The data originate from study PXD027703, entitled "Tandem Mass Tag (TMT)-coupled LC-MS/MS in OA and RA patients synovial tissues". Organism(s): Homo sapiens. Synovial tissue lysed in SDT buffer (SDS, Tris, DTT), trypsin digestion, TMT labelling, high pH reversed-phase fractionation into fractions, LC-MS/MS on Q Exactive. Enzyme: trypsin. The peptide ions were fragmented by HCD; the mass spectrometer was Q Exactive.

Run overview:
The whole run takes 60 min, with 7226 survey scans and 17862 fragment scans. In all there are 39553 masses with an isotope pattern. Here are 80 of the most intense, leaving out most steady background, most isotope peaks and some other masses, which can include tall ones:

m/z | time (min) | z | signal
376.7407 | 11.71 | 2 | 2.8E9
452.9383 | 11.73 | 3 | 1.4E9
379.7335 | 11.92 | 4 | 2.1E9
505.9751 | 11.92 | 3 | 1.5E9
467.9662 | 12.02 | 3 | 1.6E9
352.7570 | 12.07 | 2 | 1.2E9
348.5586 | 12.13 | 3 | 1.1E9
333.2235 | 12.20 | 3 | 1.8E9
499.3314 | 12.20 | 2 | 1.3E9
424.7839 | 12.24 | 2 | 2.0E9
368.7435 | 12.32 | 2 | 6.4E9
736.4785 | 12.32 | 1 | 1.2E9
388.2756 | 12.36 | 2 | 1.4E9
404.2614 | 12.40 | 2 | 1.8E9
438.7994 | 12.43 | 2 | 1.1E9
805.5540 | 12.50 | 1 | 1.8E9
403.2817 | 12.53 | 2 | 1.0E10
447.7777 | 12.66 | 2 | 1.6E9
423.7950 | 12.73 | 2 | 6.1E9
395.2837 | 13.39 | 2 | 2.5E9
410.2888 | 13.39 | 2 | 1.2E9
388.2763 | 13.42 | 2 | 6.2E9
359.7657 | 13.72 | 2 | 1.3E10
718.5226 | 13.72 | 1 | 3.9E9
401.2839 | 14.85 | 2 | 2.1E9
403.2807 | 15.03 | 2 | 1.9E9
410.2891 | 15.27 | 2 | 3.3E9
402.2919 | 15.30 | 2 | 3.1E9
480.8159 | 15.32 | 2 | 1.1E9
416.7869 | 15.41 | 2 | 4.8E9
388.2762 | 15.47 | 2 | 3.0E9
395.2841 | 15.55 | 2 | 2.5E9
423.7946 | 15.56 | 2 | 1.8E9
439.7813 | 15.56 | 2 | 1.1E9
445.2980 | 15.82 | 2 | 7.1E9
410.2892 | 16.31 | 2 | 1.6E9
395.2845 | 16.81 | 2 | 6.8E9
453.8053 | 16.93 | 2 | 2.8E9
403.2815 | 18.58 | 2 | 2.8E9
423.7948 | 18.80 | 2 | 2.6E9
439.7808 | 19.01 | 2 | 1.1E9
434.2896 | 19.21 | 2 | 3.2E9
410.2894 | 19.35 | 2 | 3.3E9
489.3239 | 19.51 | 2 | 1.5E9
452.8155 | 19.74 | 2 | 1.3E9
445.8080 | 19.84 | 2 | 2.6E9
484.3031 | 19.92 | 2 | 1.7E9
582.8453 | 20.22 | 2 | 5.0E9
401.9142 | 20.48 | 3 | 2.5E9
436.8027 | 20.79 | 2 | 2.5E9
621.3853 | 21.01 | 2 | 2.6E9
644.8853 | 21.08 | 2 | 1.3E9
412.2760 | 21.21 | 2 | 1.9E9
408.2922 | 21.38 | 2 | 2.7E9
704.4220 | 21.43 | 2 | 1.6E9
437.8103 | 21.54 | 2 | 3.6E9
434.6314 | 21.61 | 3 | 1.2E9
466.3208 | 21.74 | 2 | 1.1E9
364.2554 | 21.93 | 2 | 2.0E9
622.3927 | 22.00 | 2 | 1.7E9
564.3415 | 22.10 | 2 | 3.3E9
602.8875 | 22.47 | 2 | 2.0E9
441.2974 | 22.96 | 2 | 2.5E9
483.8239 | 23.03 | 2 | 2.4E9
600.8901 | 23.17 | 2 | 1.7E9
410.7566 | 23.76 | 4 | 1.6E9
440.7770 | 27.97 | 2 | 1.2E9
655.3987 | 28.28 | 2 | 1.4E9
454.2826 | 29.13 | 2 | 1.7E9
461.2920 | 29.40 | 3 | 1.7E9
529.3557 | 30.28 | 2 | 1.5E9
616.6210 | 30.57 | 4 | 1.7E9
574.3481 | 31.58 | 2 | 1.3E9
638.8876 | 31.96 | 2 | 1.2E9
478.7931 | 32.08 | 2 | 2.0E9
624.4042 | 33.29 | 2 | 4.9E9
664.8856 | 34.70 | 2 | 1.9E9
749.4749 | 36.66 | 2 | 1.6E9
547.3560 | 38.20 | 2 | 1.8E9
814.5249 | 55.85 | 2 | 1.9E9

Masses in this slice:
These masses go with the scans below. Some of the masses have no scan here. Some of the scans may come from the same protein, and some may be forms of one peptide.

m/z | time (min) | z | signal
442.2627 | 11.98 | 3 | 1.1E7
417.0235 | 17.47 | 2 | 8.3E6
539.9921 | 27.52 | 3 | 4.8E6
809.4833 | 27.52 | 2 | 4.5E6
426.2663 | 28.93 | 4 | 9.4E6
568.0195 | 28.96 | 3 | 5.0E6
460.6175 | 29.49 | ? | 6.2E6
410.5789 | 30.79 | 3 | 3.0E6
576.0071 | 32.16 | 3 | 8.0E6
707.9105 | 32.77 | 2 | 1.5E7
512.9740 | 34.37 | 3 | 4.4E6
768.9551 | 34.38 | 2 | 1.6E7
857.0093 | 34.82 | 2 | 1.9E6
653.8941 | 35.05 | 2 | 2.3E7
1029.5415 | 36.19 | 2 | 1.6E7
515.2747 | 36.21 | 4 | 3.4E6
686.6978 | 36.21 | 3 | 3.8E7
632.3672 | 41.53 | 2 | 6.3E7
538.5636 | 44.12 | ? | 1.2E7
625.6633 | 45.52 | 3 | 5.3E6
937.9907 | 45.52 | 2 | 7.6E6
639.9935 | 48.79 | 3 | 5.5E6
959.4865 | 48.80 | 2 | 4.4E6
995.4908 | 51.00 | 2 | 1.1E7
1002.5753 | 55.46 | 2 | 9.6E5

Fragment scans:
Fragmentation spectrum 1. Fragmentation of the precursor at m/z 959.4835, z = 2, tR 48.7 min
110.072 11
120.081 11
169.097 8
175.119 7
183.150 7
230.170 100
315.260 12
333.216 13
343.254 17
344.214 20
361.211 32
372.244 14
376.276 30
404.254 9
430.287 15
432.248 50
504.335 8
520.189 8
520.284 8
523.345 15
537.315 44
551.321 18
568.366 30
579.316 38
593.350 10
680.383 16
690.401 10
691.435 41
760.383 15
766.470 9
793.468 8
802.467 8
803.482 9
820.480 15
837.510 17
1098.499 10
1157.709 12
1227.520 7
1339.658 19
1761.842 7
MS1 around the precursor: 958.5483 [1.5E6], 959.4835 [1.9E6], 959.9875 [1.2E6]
Identified fragments: y1 376.276, y2 523.345, y4 691.435, y5 820.480, y9 1339.658, b1 361.211, b2 432.248, b3 579.316, b7 1098.499, y5-H2O 802.467, a1 333.216, a2 404.254, a3 551.321, PA internal 169.097, PC(cam)FD internal 520.189, immonium F 120.081, whole tag 230.170
Likeliest peptide: (tmt)-MAFPC(cam)FDEPAFK(tmt)
P(correct): 99%
Source protein: Endoplasmic reticulum aminopeptidase 1 (ERAP1, Q9NZ08)

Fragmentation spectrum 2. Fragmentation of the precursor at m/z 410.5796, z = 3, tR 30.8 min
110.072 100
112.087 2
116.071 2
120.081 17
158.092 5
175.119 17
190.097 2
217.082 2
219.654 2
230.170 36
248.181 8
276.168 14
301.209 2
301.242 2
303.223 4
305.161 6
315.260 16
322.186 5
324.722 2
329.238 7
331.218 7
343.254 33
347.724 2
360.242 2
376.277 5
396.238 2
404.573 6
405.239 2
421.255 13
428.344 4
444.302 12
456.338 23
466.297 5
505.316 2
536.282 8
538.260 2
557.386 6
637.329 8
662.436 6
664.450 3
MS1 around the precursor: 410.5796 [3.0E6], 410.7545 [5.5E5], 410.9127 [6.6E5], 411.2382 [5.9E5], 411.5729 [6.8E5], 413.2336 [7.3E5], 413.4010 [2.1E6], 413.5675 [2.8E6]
Identified fragments: y1 175.119, y2 322.186, y3 421.255, y4 536.282, y5 637.329, b1 343.254, b2 456.338, b4^2 347.724, b5^2 405.239, y1-NH3 158.092, y2-NH3 305.161, b5-H2O^2 396.238, a1 315.260, a2 428.344, precursor-H2O^3 404.573, TD internal 217.082, immonium H 110.072, immonium R-NH3 112.087, immonium F 120.081, whole tag 230.170
Likeliest peptide: (tmt)-IIHTDVFR
P(correct): 99%
Source protein: Transmembrane 9 superfamily member 1 (TM9SF1, O15321)

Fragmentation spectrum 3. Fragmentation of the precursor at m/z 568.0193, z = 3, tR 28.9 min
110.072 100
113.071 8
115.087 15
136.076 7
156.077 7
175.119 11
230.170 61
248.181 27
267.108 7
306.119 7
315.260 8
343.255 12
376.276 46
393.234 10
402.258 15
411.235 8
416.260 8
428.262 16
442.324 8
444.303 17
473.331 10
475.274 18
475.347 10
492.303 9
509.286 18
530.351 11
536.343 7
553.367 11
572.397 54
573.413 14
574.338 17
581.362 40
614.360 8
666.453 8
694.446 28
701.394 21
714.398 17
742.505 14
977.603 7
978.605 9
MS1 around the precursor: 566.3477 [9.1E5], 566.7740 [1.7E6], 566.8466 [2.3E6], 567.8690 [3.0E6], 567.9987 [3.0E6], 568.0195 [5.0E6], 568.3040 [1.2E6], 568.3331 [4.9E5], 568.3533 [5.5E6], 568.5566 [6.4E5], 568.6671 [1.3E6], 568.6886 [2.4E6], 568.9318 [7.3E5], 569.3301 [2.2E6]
Identified fragments: y1 376.276, y2 475.347, y3 572.397, y5 742.505, b1 343.255, b2 444.303, b3 581.362, b4 694.446, b5^2 416.260, b7^2 509.286, b9^2 614.360, a1 315.260, a3 553.367, a4 666.453, HE internal 267.108, immonium H 110.072, whole tag 230.170
Likeliest peptide: (tmt)-LTHLHEGLPVK(tmt)
P(correct): 99%
Source protein: Procollagen-lysine,2-oxoglutarate 5-dioxygenase 2 (PLOD2, O00469)

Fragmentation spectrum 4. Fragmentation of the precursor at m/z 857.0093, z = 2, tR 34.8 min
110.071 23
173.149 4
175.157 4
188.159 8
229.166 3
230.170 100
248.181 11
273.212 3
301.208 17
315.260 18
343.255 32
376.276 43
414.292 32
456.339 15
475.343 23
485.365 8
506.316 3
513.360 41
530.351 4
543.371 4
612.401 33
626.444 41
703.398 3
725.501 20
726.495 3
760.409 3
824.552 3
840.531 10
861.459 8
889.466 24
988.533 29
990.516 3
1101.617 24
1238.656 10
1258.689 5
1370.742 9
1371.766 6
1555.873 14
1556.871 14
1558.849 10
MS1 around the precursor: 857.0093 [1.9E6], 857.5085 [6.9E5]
Identified fragments: y1 376.276, y2 475.343, y3 612.401, y5 824.552, b1 343.255, b2 456.339, b3 543.371, b4 703.398, b6 889.466, b7 988.533, b8 1101.617, a1 315.260, immonium H 110.071, whole tag 230.170
Likeliest peptide: (tmt)-ILSC(cam)GEVIHVK(tmt)
P(correct): 99%
Source protein: Inorganic pyrophosphatase 2, mitochondrial (PPA2, Q9H2U2)

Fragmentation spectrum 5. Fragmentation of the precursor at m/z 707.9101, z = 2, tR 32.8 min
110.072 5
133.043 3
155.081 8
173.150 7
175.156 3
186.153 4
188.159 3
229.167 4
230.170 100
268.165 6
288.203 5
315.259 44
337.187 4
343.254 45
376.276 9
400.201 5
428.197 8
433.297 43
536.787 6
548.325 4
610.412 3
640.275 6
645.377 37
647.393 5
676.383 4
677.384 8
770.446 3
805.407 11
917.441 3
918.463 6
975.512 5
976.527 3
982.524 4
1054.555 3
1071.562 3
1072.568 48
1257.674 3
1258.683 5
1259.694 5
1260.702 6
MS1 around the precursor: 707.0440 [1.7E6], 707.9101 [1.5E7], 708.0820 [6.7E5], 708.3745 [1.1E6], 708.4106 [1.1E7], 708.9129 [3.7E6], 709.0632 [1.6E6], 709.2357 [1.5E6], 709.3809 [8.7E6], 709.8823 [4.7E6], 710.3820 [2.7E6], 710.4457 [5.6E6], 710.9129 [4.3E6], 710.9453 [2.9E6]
Identified fragments: y1 376.276, y2 433.297, y3 548.325, y4 645.377, y5 805.407, y7 975.512, y8 1072.568, y8^2 536.787, b1 343.254, b4 610.412, b5 770.446, b7 982.524, y8-H2O 1054.555, a1 315.259, PG internal 155.081, PGL internal 268.165, PGLC(cam) internal 428.197, PGLC(cam)PD internal 640.275, immonium C(cam) 133.043, whole tag 230.170
Likeliest peptide: (tmt)-IPGLC(cam)PDGK(tmt)
P(correct): 99%
Source protein: Cartilage intermediate layer protein 1 (CILP, O75339)

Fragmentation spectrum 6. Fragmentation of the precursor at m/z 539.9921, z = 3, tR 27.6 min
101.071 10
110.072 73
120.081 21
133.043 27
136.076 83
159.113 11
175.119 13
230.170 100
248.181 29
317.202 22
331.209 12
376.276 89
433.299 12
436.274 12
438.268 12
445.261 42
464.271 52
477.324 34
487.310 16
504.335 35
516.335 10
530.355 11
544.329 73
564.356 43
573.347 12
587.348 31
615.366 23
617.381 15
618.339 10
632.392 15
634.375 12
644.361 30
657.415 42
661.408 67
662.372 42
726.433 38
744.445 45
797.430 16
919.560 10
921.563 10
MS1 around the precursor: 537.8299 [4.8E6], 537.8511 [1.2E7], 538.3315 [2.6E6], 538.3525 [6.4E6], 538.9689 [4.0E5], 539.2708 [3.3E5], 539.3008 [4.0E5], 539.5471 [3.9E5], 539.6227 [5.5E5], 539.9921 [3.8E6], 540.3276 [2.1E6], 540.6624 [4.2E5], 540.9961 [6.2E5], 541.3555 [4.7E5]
Identified fragments: y1 376.276, y2 477.324, y3 564.356, y4 661.408, y4^2 331.209, b2 445.261, b3 544.329, b4 657.415, b5 744.445, b5-H2O 726.433, a3 516.335, whole tag 230.170
Likeliest peptide: (tmt)-NTVISVNPSTK(tmt)
P(correct): 99%
Source protein: Vascular cell adhesion protein 1 (VCAM1, P19320)

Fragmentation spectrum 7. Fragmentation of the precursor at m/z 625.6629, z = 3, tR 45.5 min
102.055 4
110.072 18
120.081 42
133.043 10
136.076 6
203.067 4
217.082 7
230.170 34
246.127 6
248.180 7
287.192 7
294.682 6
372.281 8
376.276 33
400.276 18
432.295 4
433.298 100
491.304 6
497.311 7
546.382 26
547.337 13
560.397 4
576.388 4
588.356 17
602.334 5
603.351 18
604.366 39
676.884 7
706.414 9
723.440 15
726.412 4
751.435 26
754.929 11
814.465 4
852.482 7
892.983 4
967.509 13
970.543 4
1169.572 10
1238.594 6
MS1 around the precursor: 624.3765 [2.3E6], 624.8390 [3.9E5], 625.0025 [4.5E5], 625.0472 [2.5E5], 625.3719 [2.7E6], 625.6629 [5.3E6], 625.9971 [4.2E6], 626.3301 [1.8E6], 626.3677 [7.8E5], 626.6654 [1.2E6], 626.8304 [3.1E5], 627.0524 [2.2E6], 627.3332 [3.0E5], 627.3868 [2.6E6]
Identified fragments: y1 376.276, y2 433.298, y3 546.382, y4 706.414, b1 287.192, b2 400.276, b4 604.366, b5 751.435, b6 852.482, b7 967.509, b9 1169.572, a2 372.281, a5 723.440, DS internal 203.067, TD internal 217.082, immonium F 120.081, immonium C(cam) 133.043, whole tag 230.170
Likeliest peptide: (tmt)-GIFGFTDSDC(cam)IGK(tmt)
P(correct): 99%
Source protein: Tryptophan--tRNA ligase, cytoplasmic (WARS1, P23381)

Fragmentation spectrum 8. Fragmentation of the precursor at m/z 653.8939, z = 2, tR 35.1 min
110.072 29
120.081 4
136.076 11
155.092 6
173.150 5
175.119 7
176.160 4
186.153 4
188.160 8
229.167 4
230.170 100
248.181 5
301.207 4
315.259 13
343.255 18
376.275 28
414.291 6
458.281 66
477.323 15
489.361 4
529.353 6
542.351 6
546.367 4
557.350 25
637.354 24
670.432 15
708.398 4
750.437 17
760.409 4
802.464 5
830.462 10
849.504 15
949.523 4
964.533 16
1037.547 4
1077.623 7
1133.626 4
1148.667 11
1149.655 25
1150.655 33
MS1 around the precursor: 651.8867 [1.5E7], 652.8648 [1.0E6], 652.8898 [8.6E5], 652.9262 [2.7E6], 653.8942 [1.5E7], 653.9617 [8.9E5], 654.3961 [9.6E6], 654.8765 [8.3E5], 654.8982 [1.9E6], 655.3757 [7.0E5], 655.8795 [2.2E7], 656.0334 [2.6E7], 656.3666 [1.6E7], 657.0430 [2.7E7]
Identified fragments: y1 376.275, y2 477.323, y3 637.354, y4 750.437, y5 849.504, y6 964.533, b1 343.255, b2 458.281, b3 557.350, b4 670.432, b5 830.462, a1 315.259, a3 529.353, a5 802.464, whole tag 230.170
Likeliest peptide: (tmt)-LDVLC(cam)TK(tmt)
P(correct): 99%
Source protein: 5'-nucleotidase (NT5E, P21589)

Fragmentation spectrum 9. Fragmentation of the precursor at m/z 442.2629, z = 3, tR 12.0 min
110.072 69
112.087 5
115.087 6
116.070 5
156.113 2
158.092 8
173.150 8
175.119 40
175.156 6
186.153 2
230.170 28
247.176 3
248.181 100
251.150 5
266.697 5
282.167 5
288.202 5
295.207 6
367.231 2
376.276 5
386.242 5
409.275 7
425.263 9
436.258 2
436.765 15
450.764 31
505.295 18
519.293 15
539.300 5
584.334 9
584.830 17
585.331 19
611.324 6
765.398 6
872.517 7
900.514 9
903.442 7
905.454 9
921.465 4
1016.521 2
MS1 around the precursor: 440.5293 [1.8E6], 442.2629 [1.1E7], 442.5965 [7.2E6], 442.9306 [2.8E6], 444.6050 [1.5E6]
Identified fragments: nothing assigned
Likeliest peptide: unknown

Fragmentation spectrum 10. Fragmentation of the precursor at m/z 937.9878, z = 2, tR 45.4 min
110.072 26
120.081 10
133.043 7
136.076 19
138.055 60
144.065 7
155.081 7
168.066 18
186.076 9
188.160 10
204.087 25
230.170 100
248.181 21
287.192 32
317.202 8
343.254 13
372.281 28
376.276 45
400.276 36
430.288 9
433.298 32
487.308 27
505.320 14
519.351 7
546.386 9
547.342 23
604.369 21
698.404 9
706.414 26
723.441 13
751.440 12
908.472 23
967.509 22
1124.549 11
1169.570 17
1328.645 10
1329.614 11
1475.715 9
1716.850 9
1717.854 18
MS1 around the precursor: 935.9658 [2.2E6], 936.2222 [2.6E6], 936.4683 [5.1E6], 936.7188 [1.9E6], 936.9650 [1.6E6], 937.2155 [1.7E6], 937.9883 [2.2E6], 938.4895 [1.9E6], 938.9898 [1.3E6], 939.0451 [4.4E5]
The same neutral mass as scan 7, at another charge and at about the same time. Recurring here: that scan's b4, b5, b7, b9, y1, y2, y3 and y4.
Identified fragments: y1 376.276, y2 433.298, y3 546.386, y4 706.414, y6 908.472, y8 1124.549, y10 1328.645, y11 1475.715, b1 287.192, b2 400.276, b3 547.342, b4 604.369, b5 751.440, b7 967.509, b9 1169.570, b10 1329.614, a2 372.281, a3 519.351, a5 723.441, immonium F 120.081, immonium C(cam) 133.043, whole tag 230.170
Likeliest peptide: (tmt)-GIFGFTDSDC(cam)IGK(tmt)
P(correct): 99%
Source protein: Tryptophan--tRNA ligase, cytoplasmic (WARS1, P23381)

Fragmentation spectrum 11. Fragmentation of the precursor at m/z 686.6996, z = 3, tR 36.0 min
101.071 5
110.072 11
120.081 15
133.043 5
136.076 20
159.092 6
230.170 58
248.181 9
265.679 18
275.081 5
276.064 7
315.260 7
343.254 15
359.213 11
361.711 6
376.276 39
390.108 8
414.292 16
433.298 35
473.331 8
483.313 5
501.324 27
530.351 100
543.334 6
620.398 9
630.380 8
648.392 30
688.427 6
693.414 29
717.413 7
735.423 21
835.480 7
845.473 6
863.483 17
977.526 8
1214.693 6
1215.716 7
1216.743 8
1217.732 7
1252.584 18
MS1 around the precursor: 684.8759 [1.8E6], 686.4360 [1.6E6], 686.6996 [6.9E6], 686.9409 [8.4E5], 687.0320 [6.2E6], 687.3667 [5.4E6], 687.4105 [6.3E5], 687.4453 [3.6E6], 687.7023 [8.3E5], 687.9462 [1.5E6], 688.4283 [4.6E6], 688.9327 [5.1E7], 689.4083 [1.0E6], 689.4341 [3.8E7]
Identified fragments: y1 376.276, y2 433.298, y3 530.351, y3^2 265.679, y4 693.414, b1 343.254, b2 414.292, b3 501.324, b4 648.392, b5 735.423, b6 863.483, b7 977.526, b9 1252.584, b3-H2O 483.313, b4-H2O 630.380, b5-H2O 717.413, b6-H2O 845.473, a1 315.260, a3 473.331, a4 620.398, NC(cam) internal 275.081, C(cam)D internal 276.064, NC(cam)D internal 390.108, immonium Q 101.071, immonium F 120.081, immonium C(cam) 133.043, immonium Y 136.076, whole tag 230.170
Likeliest peptide: (tmt)-IASFSQNC(cam)DIYPGK(tmt)
P(correct): 99%
Source protein: Kininogen-1 (KNG1, P01042)

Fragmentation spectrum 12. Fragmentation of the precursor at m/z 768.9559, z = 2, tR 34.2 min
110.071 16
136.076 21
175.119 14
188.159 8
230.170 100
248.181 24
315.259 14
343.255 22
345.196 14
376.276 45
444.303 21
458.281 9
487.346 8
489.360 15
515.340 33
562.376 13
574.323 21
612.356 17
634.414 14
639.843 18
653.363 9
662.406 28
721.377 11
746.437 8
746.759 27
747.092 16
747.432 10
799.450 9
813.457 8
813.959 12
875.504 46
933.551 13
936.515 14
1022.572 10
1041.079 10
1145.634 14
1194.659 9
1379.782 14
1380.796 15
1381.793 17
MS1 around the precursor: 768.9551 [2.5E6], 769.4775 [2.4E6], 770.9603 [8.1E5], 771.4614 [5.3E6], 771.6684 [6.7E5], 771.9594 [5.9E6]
Identified fragments: y1 376.276, y3 562.376, y6 875.504, y7 1022.572, y9 1194.659, b1 343.255, b2 444.303, b3 515.340, b4 662.406, a1 315.259, a3 487.346, a4 634.414, whole tag 230.170
Likeliest peptide: (tmt)-LTAFPSESVK(tmt)
P(correct): 99%
Source protein: Vascular cell adhesion protein 1 (VCAM1, P19320)

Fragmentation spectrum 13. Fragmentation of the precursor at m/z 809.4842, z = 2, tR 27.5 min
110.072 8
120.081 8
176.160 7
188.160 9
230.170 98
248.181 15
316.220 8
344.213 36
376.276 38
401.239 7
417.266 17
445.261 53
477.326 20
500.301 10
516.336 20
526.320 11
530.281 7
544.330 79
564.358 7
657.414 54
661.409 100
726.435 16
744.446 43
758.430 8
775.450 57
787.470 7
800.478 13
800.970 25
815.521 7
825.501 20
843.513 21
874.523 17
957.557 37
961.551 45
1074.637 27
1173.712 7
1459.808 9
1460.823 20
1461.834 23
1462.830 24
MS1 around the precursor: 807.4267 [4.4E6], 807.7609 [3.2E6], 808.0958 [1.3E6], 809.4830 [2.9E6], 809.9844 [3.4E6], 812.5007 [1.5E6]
The same neutral mass as scan 6, at another charge and at about the same time. Shared peaks include scan 6's b2, b3, b4, b5, y1, y2, y3 and y4.
Identified fragments: y1 376.276, y2 477.326, y3 564.358, y4 661.409, y5 775.450, y6 874.523, y7 961.551, y8 1074.637, y9 1173.712, b1 344.213, b2 445.261, b3 544.330, b4 657.414, b5 744.446, b6 843.513, b7 957.557, y5-NH3 758.430, b3-H2O 526.320, b5-H2O 726.435, b6-H2O 825.501, a1 316.220, a2 417.266, a3 516.336, a6 815.521, precursor-H2O^2 800.478, precursor-NH3^2 800.970, TVIS internal 401.239, whole tag 230.170
Likeliest peptide: (tmt)-NTVISVNPSTK(tmt)
P(correct): 99%
Source protein: Vascular cell adhesion protein 1 (VCAM1, P19320)

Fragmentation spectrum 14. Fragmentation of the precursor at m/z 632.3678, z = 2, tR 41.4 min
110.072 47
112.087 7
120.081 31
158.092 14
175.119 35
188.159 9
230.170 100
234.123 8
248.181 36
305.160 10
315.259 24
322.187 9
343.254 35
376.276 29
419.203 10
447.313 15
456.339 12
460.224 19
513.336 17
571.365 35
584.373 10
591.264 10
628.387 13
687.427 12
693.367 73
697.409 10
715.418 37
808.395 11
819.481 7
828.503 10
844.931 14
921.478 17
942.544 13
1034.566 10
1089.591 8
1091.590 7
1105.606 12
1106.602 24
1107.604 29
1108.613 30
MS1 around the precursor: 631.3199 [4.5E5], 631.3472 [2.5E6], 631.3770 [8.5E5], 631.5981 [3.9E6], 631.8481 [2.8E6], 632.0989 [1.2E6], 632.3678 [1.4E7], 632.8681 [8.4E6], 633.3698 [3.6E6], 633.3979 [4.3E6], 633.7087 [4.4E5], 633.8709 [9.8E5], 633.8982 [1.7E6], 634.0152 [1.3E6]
Identified fragments: nothing assigned
Likeliest peptide: not identified

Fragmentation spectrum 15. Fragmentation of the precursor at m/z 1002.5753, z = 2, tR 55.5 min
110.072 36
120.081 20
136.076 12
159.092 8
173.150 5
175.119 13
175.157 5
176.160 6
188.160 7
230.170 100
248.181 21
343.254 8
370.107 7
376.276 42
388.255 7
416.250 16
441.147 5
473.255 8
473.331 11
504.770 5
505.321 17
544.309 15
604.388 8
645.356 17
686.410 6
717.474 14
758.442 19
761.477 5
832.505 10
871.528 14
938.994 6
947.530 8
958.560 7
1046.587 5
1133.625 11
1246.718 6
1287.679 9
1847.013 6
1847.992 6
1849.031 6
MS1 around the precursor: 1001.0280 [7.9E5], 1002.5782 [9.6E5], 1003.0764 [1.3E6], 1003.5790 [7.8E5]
Identified fragments: y1 376.276, y2 505.321, y3 604.388, y4 717.474, y5 832.505, y6 947.530, y7 1046.587, y8 1133.625, y9 1246.718, b1 416.250, b2 544.309, b3 645.356, b4 758.442, b5 871.528, b6 958.560, b9 1287.679, a1 388.255, immonium W 159.092, whole tag 230.170
Likeliest peptide: (tmt)-WQTLLSVDDLVEK(tmt)
P(correct): 99%
Source protein: N-acetylglucosamine-6-sulfatase (GNS, P15586)

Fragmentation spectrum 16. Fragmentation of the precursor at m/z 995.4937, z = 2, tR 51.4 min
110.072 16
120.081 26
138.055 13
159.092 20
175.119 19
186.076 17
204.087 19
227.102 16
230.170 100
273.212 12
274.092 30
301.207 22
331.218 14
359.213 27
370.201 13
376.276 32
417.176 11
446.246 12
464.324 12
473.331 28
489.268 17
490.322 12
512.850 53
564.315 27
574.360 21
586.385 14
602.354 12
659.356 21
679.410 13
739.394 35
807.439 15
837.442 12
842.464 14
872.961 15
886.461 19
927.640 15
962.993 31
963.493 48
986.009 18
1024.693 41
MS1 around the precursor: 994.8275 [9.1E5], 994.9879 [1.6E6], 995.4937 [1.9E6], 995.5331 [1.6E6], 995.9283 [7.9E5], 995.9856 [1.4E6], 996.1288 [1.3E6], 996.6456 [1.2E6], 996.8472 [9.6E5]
Identified fragments: nothing assigned
Likeliest peptide: none found

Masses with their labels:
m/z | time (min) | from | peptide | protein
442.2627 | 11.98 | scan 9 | unknown | -
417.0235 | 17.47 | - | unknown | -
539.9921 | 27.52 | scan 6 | (tmt)-NTVISVNPSTK(tmt) | VCAM1
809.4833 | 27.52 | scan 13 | (tmt)-NTVISVNPSTK(tmt) | VCAM1
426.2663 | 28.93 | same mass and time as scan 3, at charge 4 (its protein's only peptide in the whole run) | (tmt)-LTHLHEGLPVK(tmt) | PLOD2 (rests on one peptide)
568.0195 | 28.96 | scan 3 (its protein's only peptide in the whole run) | (tmt)-LTHLHEGLPVK(tmt) | PLOD2 (rests on one peptide)
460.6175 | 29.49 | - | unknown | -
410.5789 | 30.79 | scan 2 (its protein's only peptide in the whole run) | (tmt)-IIHTDVFR | TM9SF1 (rests on one peptide)
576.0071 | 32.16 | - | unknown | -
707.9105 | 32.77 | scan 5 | (tmt)-IPGLC(cam)PDGK(tmt) | CILP
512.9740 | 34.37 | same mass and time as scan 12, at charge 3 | (tmt)-LTAFPSESVK(tmt) | VCAM1
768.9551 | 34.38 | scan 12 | (tmt)-LTAFPSESVK(tmt) | VCAM1
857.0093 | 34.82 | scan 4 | (tmt)-ILSC(cam)GEVIHVK(tmt) | PPA2
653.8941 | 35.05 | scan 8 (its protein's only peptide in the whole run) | (tmt)-LDVLC(cam)TK(tmt) | NT5E (rests on one peptide)
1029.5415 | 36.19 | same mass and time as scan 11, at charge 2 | (tmt)-IASFSQNC(cam)DIYPGK(tmt) | KNG1
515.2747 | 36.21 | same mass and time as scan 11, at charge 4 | (tmt)-IASFSQNC(cam)DIYPGK(tmt) | KNG1
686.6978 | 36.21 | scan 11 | (tmt)-IASFSQNC(cam)DIYPGK(tmt) | KNG1
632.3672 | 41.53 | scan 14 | unknown | -
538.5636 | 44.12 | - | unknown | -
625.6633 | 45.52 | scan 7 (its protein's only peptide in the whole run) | (tmt)-GIFGFTDSDC(cam)IGK(tmt) | WARS1 (rests on one peptide)
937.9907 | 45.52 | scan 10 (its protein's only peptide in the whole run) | (tmt)-GIFGFTDSDC(cam)IGK(tmt) | WARS1 (rests on one peptide)
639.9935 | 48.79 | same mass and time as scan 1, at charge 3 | (tmt)-MAFPC(cam)FDEPAFK(tmt) | ERAP1
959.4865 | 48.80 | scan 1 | (tmt)-MAFPC(cam)FDEPAFK(tmt) | ERAP1
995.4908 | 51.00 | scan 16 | unknown | -
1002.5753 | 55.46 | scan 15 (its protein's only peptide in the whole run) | (tmt)-WQTLLSVDDLVEK(tmt) | GNS (rests on one peptide)

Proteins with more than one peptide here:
- Scans 6, 12 and 13: 2 peptides of Vascular cell adhesion protein 1 (VCAM1, P19320). These scans cover residues 225-235 and 605-614 of its 739 residues.